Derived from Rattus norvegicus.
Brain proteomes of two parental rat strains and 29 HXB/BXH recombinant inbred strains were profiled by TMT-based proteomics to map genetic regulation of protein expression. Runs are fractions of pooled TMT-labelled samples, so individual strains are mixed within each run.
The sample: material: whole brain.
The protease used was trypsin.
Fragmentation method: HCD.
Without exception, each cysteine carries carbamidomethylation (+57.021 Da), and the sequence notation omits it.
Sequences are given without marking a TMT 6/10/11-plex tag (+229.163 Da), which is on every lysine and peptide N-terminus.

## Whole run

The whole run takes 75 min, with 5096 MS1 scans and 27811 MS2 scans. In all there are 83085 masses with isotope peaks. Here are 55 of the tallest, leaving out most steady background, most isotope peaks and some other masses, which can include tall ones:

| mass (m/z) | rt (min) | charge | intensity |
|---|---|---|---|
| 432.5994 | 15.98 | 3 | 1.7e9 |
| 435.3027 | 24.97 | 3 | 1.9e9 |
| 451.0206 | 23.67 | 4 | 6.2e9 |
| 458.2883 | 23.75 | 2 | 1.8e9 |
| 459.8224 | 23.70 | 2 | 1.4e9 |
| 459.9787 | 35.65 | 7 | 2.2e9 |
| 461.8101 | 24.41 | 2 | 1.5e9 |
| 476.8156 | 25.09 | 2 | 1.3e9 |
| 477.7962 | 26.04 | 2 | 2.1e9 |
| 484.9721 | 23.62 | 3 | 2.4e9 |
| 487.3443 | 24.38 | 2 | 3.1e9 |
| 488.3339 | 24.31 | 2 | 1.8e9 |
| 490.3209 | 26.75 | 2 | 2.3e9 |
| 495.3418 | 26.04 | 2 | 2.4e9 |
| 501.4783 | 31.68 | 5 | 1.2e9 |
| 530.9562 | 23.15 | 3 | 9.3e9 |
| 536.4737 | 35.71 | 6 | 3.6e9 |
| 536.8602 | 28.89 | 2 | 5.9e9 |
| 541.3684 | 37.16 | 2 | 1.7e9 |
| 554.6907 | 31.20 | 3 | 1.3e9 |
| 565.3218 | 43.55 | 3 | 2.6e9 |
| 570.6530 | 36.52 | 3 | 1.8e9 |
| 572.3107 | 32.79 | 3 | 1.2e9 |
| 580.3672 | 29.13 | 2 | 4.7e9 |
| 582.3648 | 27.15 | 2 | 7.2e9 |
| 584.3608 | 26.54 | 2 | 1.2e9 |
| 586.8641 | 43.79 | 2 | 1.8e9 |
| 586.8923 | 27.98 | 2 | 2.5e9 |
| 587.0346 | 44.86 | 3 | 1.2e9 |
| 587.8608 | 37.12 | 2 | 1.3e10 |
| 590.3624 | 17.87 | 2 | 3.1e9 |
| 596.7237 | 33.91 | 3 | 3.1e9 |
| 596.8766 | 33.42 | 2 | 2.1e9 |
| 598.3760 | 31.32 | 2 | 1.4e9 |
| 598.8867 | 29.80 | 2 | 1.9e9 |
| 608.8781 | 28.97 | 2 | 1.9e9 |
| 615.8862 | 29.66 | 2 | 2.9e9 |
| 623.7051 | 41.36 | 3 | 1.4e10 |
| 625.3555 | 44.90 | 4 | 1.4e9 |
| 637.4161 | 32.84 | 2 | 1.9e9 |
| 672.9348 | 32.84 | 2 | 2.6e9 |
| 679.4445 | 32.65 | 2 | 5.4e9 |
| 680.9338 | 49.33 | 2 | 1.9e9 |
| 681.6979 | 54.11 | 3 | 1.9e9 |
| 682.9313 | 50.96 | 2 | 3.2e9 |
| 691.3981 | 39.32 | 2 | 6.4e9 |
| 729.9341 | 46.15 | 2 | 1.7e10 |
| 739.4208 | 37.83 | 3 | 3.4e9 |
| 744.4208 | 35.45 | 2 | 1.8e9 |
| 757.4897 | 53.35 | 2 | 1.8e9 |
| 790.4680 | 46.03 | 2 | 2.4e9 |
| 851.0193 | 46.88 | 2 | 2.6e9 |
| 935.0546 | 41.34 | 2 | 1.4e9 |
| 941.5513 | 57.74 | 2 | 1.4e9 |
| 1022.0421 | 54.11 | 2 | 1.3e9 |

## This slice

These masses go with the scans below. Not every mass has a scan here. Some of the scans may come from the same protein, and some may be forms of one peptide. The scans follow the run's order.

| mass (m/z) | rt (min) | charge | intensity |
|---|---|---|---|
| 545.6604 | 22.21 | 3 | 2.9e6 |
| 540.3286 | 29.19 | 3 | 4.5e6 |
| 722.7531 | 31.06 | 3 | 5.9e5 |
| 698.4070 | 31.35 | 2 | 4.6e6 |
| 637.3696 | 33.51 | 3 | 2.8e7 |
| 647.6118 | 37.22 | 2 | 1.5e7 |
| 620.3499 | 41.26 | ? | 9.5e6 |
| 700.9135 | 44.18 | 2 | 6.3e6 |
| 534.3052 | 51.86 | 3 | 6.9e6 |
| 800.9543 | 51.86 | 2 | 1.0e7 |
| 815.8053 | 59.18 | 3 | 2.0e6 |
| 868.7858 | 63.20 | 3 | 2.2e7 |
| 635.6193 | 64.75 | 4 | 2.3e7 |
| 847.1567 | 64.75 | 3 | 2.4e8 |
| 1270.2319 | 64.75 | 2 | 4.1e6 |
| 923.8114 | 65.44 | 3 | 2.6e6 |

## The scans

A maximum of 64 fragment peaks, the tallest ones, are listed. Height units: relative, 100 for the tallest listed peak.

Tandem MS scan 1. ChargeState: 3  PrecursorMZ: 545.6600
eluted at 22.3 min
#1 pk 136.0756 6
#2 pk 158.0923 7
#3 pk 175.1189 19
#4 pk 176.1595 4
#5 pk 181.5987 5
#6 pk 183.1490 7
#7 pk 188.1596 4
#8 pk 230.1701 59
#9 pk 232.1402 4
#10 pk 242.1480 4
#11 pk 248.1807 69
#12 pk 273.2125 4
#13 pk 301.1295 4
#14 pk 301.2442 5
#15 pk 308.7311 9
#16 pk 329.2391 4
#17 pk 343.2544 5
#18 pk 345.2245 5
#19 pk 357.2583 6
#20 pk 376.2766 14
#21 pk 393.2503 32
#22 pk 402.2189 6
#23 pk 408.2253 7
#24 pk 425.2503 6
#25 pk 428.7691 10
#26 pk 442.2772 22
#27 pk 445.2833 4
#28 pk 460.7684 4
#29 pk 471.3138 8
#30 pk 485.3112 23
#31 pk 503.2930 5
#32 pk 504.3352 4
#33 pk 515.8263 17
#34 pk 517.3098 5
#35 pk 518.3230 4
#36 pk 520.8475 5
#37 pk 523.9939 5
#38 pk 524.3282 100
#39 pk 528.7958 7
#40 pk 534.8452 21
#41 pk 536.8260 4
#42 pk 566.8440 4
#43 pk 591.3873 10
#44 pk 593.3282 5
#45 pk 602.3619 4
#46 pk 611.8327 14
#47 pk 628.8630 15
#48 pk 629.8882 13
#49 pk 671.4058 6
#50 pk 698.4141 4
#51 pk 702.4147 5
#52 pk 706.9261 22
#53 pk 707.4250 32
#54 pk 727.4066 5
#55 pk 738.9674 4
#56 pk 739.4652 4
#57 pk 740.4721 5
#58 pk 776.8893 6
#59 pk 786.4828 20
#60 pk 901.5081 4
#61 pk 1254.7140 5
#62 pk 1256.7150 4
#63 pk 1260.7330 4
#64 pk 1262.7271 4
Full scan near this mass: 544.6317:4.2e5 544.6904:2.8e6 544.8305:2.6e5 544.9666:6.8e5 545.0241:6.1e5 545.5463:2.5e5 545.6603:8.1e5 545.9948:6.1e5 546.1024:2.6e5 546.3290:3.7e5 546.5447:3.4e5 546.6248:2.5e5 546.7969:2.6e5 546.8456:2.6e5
Top hit: M[Oxidation]KDALVLQSR (prob. 0.90)
From: Probable cytosolic iron-sulfur protein assembly protein CIAO1 (Ciao1, Q5M7T1)
Assigned peaks:
158.0923  y1-NH3
175.1189  y1
230.1701  intact tag
425.2503  b3 2+
460.7684  b4 2+
503.2930  y4
517.3098  b5 2+
524.3282  p-CH4SO 3+
566.8440  b6 2+
602.3619  y5
629.8882  y9 2+
698.4141  y6-NH3
786.4828  y7
901.5081  y8

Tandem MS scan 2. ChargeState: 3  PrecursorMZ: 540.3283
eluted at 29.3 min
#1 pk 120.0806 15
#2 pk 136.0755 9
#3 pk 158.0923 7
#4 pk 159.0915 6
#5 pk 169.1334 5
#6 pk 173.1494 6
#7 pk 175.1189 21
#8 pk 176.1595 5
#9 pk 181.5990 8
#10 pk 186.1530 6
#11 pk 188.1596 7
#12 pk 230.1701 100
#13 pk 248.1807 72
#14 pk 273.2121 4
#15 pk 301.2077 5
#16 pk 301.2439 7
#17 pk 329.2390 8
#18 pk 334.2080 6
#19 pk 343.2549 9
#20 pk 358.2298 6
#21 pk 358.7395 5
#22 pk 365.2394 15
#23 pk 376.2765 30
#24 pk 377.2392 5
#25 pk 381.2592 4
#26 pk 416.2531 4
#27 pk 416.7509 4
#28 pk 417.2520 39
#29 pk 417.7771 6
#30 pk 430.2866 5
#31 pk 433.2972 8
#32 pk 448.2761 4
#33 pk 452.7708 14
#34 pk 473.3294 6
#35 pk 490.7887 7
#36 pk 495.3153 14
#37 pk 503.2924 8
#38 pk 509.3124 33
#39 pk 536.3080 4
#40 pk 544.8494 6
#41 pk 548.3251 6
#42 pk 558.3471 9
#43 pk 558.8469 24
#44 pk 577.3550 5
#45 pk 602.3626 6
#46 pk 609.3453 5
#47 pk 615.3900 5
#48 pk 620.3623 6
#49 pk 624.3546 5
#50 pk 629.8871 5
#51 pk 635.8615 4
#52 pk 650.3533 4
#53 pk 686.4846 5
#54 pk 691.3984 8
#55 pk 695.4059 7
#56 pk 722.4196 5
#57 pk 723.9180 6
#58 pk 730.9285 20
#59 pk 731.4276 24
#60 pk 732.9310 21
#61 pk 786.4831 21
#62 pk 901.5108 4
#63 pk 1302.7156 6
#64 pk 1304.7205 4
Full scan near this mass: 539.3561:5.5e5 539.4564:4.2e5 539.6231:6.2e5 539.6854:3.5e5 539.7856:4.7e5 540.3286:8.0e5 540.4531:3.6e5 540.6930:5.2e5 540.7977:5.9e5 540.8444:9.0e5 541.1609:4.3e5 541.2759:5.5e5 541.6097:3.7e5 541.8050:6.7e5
Against scan 1, the neutral mass is about 16.00 Da lighter. The peaks in common include that scan's y1, y4, y5, y7, y8 and y9 2+. Shifted by that mass, divided by the ion's charge: scan 1's b3 2+ to 417.2520, b4 2+ to 452.7708, b5 2+ to 509.3124, b6 2+ to 558.8469.
Top hit: MKDALVLQSR (prob. 0.99)
From: Probable cytosolic iron-sulfur protein assembly protein CIAO1 (Ciao1, Q5M7T1)
Assigned peaks:
158.0923  y1-NH3
175.1189  y1
230.1701  intact tag
358.2298  y6 2+
417.2520  b3 2+
452.7708  b4 2+
503.2924  y4
509.3124  b5 2+
558.8469  b6 2+
602.3626  y5
615.3900  b7 2+
629.8871  y9 2+
786.4831  y7
901.5108  y8

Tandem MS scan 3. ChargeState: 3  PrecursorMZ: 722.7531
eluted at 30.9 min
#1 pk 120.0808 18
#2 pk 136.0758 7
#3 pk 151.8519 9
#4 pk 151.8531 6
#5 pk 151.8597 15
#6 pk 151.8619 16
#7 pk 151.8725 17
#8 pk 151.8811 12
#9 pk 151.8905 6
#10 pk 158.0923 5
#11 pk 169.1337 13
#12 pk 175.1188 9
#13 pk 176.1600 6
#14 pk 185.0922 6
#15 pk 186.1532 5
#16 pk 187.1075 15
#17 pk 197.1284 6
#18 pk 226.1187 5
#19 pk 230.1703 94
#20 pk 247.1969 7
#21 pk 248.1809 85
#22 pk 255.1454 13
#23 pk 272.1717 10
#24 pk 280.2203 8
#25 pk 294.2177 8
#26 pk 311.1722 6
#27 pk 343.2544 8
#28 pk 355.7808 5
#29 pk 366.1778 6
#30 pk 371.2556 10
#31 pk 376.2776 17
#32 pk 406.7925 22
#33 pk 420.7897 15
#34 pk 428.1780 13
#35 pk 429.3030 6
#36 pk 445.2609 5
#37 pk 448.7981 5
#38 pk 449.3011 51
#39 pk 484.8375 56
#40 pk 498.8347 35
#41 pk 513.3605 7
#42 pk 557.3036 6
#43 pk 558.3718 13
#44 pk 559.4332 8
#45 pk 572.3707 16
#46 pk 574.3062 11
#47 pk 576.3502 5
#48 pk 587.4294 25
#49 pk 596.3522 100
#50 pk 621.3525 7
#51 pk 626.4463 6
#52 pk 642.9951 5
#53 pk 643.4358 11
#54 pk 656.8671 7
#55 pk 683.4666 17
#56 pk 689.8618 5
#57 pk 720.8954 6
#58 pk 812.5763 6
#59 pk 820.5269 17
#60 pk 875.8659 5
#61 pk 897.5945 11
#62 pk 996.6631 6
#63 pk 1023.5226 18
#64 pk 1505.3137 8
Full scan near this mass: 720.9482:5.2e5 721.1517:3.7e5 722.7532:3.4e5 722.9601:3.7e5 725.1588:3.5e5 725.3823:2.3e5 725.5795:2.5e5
Top hit: KPGVGVFPSQDPVQPR (prob. 0.99)
From: a variant or close relative of Synergin gamma (Synrg, Q9JKC9)
Assigned peaks:
120.0808  imm. F
158.0923  y1-NH3
175.1188  y1
230.1703  intact tag
255.1454  y2-NH3
272.1717  y2
294.2177  b1 2+
311.1722  internal-PGVG
371.2556  b3 2+
420.7897  b4 2+
428.1780  internal-PSQD
449.3011  b5 2+
498.8347  b6 2+
559.4332  a1
572.3707  b7 2+
587.4294  b1
596.3522  y5
897.5945  b5
996.6631  b6
1023.5226  y9

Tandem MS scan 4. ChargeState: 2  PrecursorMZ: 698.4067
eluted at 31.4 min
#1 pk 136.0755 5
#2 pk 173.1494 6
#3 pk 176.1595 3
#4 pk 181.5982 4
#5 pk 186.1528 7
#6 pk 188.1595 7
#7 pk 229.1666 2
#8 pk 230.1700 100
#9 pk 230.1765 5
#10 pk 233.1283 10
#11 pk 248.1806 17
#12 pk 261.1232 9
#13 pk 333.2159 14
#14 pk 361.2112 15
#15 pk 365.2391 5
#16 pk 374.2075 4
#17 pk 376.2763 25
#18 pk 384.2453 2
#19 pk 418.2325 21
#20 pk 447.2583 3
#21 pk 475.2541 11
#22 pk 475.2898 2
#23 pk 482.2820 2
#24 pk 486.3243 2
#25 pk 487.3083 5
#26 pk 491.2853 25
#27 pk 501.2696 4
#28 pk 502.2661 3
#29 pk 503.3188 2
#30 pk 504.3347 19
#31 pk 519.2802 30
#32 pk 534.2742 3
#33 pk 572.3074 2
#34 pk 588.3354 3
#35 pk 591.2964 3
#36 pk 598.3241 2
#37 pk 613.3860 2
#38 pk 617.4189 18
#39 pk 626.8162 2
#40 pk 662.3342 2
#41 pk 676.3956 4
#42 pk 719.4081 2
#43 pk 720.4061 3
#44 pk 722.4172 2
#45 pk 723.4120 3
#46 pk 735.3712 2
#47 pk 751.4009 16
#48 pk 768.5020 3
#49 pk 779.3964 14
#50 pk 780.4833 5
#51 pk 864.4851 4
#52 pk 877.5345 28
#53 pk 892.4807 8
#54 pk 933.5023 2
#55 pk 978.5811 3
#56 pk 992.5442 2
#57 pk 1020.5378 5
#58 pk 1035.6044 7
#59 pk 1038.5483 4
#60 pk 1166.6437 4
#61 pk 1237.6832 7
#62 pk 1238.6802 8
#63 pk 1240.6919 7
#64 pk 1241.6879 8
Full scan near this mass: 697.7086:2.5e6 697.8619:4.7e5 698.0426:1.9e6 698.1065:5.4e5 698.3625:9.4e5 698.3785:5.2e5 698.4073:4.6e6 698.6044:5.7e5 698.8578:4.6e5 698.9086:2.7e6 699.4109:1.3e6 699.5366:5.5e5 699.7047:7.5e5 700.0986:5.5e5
Top hit: MGTPYLQK (prob. 0.99)
From: Dynamin-1 (Dnm1, P21575)
Assigned peaks:
136.0755  imm. Y
230.1700  intact tag
233.1283  internal-PY-CO
261.1232  internal-PY
333.2159  a1
361.2112  b1
374.2075  internal-PYL
376.2763  y1
418.2325  b2
475.2541  internal-TPYL
486.3243  y2-H2O
487.3083  y2-NH3
491.2853  a3
501.2696  b3-H2O
502.2661  internal-PYLQ
504.3347  y2
519.2802  b3
598.3241  b4-H2O
617.4189  y3
751.4009  a5
779.3964  b5
780.4833  y4
864.4851  a6
877.5345  y5
892.4807  b6
978.5811  y6
992.5442  a7
1020.5378  b7
1035.6044  y7

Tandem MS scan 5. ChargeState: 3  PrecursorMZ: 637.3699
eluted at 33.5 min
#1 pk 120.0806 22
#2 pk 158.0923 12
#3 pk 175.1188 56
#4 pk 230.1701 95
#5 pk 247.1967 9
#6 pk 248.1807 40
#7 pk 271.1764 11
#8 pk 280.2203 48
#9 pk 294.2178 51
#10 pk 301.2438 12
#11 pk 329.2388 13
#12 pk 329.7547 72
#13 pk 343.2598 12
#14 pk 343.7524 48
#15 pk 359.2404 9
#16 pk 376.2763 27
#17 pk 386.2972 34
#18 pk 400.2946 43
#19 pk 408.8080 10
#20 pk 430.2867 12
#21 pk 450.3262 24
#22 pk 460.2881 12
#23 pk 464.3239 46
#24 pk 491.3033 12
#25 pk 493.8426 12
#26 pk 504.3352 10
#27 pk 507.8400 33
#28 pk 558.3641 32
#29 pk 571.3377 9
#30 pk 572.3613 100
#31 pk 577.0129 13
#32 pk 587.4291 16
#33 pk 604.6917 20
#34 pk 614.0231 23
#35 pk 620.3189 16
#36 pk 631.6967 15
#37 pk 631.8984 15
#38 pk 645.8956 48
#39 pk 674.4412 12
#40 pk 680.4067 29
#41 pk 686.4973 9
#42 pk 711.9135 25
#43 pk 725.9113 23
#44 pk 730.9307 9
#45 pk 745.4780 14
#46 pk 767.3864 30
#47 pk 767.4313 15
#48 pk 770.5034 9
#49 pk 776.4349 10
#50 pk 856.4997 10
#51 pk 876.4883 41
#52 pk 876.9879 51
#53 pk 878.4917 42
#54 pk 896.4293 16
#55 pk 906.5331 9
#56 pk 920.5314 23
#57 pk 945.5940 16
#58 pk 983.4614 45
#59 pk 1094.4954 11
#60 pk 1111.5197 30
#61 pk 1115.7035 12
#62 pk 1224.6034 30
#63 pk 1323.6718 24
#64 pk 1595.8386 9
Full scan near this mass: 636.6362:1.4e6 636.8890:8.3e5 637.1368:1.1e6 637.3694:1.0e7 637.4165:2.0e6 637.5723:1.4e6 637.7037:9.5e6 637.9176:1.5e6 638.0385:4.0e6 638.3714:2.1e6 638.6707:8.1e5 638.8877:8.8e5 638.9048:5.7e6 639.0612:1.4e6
Top hit: KVLQSEFCTAIR (prob. 0.99)
From: Protein lin-7 homolog A (Lin7a, Q9Z250)
Assigned peaks:
120.0806  imm. F
158.0923  y1-NH3
175.1188  y1
230.1701  intact tag
271.1764  y2-NH3
294.2178  b1 2+
343.7524  b2 2+
359.2404  y3
400.2946  b3 2+
460.2881  y4
464.3239  b4 2+
507.8400  b5 2+
572.3613  b6 2+
587.4291  b1
620.3189  y5
631.6967  p-NH3 3+
645.8956  b7 2+
686.4973  b2
725.9113  b8 2+
767.3864  y6
767.4313  b9-H2O 2+
776.4349  b9 2+
896.4293  y7
983.4614  y8
1094.4954  y9-NH3
1111.5197  y9
1224.6034  y10
1323.6718  y11
Likely also present: VTVAGLAGK (2+, m/z 637.42): y1 376.2763, b2 430.2867, y3 504.3352, y5 674.4412, y6 745.4780, b6 770.5034, y8 945.5940

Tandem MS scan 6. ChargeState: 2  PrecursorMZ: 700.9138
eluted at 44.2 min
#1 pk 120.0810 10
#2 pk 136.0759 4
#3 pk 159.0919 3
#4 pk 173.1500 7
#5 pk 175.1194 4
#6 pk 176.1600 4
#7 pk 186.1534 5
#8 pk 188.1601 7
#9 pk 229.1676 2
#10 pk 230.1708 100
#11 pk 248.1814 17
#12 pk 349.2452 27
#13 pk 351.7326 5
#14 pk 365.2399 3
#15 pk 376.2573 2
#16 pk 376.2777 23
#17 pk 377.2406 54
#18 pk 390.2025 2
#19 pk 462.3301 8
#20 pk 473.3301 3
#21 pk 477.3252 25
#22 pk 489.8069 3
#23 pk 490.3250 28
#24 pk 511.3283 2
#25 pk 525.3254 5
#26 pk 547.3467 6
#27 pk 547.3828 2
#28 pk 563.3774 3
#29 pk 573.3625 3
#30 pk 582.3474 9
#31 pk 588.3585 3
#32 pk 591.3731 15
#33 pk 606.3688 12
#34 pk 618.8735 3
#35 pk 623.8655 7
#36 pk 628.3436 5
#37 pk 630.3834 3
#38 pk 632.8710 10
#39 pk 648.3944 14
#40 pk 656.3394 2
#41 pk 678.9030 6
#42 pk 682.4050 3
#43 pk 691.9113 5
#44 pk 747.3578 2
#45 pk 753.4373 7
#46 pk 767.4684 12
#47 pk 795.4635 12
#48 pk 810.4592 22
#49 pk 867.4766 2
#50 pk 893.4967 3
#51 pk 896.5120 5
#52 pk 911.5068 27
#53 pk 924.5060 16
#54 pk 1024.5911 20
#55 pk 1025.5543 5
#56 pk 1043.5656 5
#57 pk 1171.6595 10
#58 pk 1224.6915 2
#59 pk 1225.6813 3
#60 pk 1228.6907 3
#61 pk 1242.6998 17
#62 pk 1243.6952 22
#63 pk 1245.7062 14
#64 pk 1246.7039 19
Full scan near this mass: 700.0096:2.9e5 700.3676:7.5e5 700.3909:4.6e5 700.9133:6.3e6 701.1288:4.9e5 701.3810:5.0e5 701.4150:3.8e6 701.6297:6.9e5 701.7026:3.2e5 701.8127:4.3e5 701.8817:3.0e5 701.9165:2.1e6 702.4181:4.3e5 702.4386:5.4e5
Top hit: FLTGFETK (prob. 0.99)
From: Atypical kinase COQ8B, mitochondrial (Coq8b, Q6AY19)
Assigned peaks:
120.0810  imm. F
230.1708  intact tag
349.2452  a1
376.2777  y1
377.2406  b1
462.3301  a2
477.3252  y2
490.3250  b2
563.3774  a3
573.3625  b3-H2O
588.3585  y3-H2O
591.3731  b3
606.3688  y3
630.3834  b4-H2O
648.3944  b4
691.9113  p-H2O 2+
753.4373  y4
767.4684  a5
795.4635  b5
810.4592  y5
893.4967  y6-H2O
896.5120  a6
911.5068  y6
924.5060  b6
1024.5911  y7
1025.5543  b7

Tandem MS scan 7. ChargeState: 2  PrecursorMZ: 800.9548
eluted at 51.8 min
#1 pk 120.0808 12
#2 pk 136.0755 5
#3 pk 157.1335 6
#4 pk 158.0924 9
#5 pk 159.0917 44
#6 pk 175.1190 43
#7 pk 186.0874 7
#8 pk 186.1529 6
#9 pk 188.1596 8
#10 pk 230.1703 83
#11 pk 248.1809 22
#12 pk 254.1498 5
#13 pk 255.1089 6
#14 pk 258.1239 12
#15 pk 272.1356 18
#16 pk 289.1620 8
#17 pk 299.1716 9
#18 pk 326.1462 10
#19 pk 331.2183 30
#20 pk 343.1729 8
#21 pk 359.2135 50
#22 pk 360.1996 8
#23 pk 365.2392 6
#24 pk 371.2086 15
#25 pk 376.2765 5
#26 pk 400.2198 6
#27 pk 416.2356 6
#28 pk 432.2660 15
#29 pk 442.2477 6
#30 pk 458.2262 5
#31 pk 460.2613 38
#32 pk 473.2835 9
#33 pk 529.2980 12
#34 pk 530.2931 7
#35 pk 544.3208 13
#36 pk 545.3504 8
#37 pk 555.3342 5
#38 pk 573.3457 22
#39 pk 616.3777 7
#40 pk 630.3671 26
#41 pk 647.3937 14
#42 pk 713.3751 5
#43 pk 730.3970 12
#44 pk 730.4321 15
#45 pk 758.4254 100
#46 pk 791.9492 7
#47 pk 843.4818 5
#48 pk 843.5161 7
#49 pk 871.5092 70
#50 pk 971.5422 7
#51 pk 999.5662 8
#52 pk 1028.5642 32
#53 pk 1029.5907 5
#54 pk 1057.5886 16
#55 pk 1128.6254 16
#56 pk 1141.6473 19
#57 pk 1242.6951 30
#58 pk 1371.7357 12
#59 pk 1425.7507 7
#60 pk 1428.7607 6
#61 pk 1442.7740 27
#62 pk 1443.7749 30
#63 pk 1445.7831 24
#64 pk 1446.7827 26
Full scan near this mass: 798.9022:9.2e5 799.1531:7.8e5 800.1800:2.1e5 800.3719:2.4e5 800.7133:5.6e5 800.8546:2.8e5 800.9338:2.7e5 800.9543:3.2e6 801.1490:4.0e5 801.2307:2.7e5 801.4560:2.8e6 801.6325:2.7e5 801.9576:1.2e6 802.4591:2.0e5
Top hit: ETLGQIWALANR (prob. 0.99)
From: Synergin gamma (Synrg, Q9JKC9)
Assigned peaks:
158.0924  y1-NH3
159.0917  imm. W
175.1190  y1
186.0874  internal-GQ
230.1703  intact tag
258.1239  internal-WA
272.1356  y2-NH3
289.1620  y2
299.1716  internal-LGQ
331.2183  a1
343.1729  y3-NH3
359.2135  b1
360.1996  y3
371.2086  internal-IWA
400.2198  internal-TLGQ
432.2660  a2
442.2477  b2-H2O
460.2613  b2
473.2835  y4
544.3208  y5
545.3504  a3
555.3342  b3-H2O
573.3457  b3
630.3671  b4
713.3751  y6-NH3
730.3970  y6
730.4321  a5
758.4254  b5
791.9492  p-H2O 2+
843.4818  y7
843.5161  a6
871.5092  b6
971.5422  y8
1028.5642  y9
1029.5907  a7
1057.5886  b7
1128.6254  b8
1141.6473  y10
1242.6951  y11

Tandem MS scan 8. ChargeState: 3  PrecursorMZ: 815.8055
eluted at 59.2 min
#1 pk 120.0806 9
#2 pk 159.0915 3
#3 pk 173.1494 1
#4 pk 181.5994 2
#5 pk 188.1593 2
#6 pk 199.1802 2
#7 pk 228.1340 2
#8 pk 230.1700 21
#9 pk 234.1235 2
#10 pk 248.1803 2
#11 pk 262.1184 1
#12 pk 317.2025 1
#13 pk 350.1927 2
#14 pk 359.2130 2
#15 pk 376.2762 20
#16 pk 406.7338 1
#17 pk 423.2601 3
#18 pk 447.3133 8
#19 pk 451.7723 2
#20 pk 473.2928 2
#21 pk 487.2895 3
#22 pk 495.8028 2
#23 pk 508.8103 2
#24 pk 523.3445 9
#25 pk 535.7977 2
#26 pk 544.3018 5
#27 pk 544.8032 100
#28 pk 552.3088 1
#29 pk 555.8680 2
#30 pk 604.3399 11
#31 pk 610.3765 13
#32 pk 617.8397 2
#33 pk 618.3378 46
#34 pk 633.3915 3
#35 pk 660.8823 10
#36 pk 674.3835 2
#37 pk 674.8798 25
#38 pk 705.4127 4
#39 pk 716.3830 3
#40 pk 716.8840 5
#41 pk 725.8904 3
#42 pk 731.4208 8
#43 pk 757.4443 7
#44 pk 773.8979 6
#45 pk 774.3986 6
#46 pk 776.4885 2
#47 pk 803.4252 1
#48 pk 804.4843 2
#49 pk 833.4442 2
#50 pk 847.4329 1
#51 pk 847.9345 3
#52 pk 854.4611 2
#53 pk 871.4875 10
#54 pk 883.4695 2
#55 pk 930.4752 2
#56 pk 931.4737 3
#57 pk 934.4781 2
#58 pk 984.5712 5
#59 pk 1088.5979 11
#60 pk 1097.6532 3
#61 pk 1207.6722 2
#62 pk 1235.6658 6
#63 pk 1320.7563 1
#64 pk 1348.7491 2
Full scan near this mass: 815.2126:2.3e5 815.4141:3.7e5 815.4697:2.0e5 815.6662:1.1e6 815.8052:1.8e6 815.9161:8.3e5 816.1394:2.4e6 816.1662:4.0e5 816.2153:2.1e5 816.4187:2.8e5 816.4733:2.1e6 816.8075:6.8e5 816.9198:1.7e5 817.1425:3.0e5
Top hit: EKEGADFILLNFSFK (prob. 0.99)
From: E2 ubiquitin-conjugating enzyme (Ube2q1, F7FI50)
Assigned peaks:
120.0806  imm. F
228.1340  internal-LN
230.1700  intact tag
234.1235  internal-NF-CO
262.1184  internal-NF
359.2130  b1
376.2762  y1
423.2601  b3 2+
451.7723  b4 2+
487.2895  b5 2+
523.3445  y2
535.7977  b6-H2O 2+
544.8032  b6 2+
610.3765  y3
618.3378  b7 2+
674.8798  b8 2+
731.4208  b9 2+
757.4443  y4
854.4611  y5-NH3
871.4875  y5
984.5712  y6
1088.5979  b6
1097.6532  y7
1207.6722  a7
1235.6658  b7
1320.7563  a8
1348.7491  b8

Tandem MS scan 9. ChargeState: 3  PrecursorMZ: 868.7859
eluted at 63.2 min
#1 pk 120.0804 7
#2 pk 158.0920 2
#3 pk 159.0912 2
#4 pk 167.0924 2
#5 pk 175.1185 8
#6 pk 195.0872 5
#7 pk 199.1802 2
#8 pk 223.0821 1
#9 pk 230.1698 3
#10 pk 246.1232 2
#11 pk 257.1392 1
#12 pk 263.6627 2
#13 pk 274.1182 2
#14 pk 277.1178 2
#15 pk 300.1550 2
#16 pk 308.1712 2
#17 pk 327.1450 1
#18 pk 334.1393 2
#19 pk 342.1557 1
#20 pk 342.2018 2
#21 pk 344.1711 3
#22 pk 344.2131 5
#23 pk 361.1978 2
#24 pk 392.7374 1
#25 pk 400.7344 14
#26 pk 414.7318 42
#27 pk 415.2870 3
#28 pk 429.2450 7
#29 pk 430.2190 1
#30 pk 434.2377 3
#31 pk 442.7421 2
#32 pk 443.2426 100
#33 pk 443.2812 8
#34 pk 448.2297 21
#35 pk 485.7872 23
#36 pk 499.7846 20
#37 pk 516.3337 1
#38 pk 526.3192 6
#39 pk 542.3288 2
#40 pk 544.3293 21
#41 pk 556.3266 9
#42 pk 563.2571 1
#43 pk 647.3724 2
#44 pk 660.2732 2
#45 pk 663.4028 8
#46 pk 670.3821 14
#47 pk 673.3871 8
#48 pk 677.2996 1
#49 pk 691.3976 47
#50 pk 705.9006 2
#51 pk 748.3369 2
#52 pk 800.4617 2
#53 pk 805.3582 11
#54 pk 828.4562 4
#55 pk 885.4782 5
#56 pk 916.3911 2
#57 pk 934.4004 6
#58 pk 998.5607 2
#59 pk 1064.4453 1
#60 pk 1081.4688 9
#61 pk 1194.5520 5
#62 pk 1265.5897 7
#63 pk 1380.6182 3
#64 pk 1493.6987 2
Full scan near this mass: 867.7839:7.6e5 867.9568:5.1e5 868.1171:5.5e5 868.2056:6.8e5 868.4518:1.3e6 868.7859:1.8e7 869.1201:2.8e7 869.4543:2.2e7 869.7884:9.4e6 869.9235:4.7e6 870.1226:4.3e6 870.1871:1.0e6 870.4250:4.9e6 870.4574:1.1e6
Top hit: NVTFHGILLDALFEGANDSWR (prob. 0.99)
From: Fatty acid synthase (Fasn, P12785)
Assigned peaks:
120.0804  imm. F
158.0920  y1-NH3
159.0912  imm. W
167.0924  internal-HG-CO
175.1185  y1
195.0872  internal-HG
230.1698  intact tag
246.1232  internal-SW-CO
274.1182  internal-SW
277.1178  internal-FE
300.1550  internal-LDA
308.1712  internal-HGI
334.1393  internal-FEG
342.1557  internal-FHG
342.2018  internal-LLD
344.1711  y2-NH3
344.2131  b1
361.1978  y2
414.7318  b5 2+
415.2870  a2
430.2190  y3-H2O
434.2377  b6-H2O 2+
443.2426  b6 2+
443.2812  b2
448.2297  y3
499.7846  b7 2+
516.3337  a3
526.3192  b3-H2O
544.3293  b3
556.3266  b8 2+
563.2571  y4
660.2732  y5-NH3
663.4028  a4
670.3821  b10 2+
673.3871  b4-H2O
677.2996  y5
691.3976  b4
705.9006  b11 2+
748.3369  y6
800.4617  a5
805.3582  y7
828.4562  b5
885.4782  b6
916.3911  y8-H2O
934.4004  y8
998.5607  b7
1064.4453  y9-NH3
1081.4688  y9
1194.5520  y10
1265.5897  y11
1380.6182  y12
1493.6987  y13

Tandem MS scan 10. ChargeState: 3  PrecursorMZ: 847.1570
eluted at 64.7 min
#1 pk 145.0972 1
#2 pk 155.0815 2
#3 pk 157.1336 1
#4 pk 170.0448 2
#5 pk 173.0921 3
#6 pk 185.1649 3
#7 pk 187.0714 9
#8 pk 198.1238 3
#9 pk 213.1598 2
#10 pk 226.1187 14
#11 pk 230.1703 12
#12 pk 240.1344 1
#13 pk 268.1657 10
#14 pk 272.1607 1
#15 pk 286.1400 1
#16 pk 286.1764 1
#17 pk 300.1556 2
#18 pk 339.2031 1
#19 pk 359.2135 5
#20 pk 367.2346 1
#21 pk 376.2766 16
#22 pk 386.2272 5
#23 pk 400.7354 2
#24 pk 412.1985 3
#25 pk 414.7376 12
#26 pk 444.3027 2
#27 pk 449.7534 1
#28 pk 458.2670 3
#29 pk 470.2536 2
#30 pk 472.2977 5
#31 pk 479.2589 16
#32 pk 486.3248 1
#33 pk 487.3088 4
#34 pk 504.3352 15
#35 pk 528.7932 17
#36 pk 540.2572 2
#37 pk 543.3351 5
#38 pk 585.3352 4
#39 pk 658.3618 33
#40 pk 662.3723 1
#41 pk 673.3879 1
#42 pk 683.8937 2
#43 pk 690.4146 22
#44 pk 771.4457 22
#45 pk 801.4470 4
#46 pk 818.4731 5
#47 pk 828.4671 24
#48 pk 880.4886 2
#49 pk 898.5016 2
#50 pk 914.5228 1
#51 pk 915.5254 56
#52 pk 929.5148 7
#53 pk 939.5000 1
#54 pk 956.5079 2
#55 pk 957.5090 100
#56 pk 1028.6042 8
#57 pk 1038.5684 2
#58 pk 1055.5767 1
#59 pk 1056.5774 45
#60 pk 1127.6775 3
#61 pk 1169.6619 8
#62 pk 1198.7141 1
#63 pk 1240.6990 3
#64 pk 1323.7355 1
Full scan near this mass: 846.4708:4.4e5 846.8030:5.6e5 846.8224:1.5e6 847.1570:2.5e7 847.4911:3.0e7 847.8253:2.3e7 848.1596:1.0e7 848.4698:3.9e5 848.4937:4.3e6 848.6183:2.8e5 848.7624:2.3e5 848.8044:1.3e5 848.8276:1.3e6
Top hit: EIADLGEVLATAVIPQWQK (prob. 0.99)
From: Alanine--tRNA ligase, cytoplasmic (Aars1, P50475)
Assigned peaks:
145.0972  internal-AT-CO
155.0815  internal-AT-H2O
173.0921  internal-AT
185.1649  internal-VL-CO
187.0714  internal-AD
198.1238  internal-PQ-CO
213.1598  internal-VL
226.1187  internal-PQ
230.1703  intact tag
268.1657  internal-LAT-H2O
272.1607  internal-TAV
286.1400  internal-DLG
286.1764  internal-LAT
300.1556  internal-IAD
339.2031  internal-IPQ
359.2135  b1
376.2766  y1
412.1985  internal-PQW
444.3027  a2
449.7534  y5-NH3 2+
458.2670  y5 2+
472.2977  b2
486.3248  y2-H2O
487.3088  y2-NH3
504.3352  y2
540.2572  internal-PQWQ
543.3351  b3
658.3618  b4
673.3879  y3-NH3
690.4146  y3
771.4457  b5
801.4470  y4-NH3
818.4731  y4
828.4671  b6
898.5016  y5-NH3
915.5254  y5
929.5148  a7
939.5000  b7-H2O
957.5090  b7
1028.6042  y6
1038.5684  b8-H2O
1056.5774  b8
1127.6775  y7
1169.6619  b9
1198.7141  y8
1240.6990  b10
1323.7355  b11-H2O

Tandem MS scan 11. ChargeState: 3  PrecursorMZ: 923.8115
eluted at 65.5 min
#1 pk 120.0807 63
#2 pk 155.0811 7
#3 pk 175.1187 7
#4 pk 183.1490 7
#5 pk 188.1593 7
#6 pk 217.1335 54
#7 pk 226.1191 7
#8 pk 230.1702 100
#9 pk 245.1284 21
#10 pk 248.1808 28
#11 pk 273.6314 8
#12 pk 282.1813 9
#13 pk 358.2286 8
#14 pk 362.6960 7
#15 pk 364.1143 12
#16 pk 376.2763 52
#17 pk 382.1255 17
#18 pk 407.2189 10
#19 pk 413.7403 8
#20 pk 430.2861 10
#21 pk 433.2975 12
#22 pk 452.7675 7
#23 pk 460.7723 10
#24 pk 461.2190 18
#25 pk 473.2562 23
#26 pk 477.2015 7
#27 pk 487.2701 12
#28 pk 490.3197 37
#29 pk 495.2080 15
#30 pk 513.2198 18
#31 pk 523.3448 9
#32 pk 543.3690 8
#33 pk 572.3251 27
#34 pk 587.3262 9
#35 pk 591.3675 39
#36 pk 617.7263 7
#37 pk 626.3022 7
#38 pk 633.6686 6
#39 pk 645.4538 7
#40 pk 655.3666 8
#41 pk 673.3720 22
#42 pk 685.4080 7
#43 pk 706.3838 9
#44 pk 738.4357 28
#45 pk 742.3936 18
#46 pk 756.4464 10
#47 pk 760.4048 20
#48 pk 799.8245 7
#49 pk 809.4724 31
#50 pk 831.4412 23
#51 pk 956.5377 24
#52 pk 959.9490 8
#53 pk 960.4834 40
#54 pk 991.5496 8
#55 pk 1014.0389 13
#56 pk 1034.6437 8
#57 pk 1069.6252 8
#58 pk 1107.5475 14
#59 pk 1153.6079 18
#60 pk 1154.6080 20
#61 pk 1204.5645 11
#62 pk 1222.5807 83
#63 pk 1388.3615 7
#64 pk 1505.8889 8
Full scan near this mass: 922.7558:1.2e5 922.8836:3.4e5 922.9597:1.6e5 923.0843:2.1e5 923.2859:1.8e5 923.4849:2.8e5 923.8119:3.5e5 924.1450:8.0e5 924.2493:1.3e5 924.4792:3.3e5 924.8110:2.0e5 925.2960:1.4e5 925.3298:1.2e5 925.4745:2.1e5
Top hit: QDVTSAEFDPFFSLFAFTNK (prob. 0.99)
From: Elongator complex protein 2 (Elp2, Q496Z0)
Assigned peaks:
120.0807  imm. F
217.1335  internal-PF-CO
230.1702  intact tag
245.1284  internal-PF
358.2286  b1
376.2763  y1
473.2562  b2
490.3197  y2
572.3251  b3
591.3675  y3
655.3666  b4-H2O
673.3720  b4
738.4357  y4
742.3936  b5-H2O
760.4048  b5
809.4724  y5
831.4412  b6
956.5377  y6
960.4834  b7
1069.6252  y7
1107.5475  b8
1204.5645  b9-H2O
1222.5807  b9

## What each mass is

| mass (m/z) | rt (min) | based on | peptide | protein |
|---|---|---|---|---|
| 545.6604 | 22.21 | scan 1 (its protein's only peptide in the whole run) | M[Oxidation]KDALVLQSR | Ciao1 (rests on one peptide) |
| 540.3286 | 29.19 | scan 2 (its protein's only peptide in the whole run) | MKDALVLQSR | Ciao1 (rests on one peptide) |
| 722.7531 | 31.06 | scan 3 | KPGVGVFPSQDPVQPR | a variant or close relative of Synrg |
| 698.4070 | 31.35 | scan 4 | MGTPYLQK | Dnm1 |
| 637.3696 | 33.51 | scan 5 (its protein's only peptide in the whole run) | KVLQSEFCTAIR | Lin7a (rests on one peptide) |
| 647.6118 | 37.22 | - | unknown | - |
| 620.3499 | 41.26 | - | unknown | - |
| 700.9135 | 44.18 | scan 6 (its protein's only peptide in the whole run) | FLTGFETK | Coq8b (rests on one peptide) |
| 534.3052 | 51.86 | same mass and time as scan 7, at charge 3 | ETLGQIWALANR | Synrg |
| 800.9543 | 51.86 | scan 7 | ETLGQIWALANR | Synrg |
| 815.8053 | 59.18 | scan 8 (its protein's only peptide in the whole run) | EKEGADFILLNFSFK | Ube2q1 (rests on one peptide) |
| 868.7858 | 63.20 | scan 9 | NVTFHGILLDALFEGANDSWR | Fasn |
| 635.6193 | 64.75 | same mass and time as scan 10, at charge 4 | EIADLGEVLATAVIPQWQK | Aars1 |
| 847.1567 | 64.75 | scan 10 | EIADLGEVLATAVIPQWQK | Aars1 |
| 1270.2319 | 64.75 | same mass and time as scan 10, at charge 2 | EIADLGEVLATAVIPQWQK | Aars1 |
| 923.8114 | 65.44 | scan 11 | QDVTSAEFDPFFSLFAFTNK | Elp2 |

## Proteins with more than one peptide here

- Scans 3 and 7: 2 peptides of Synergin gamma (Synrg, Q9JKC9) or of its close relatives.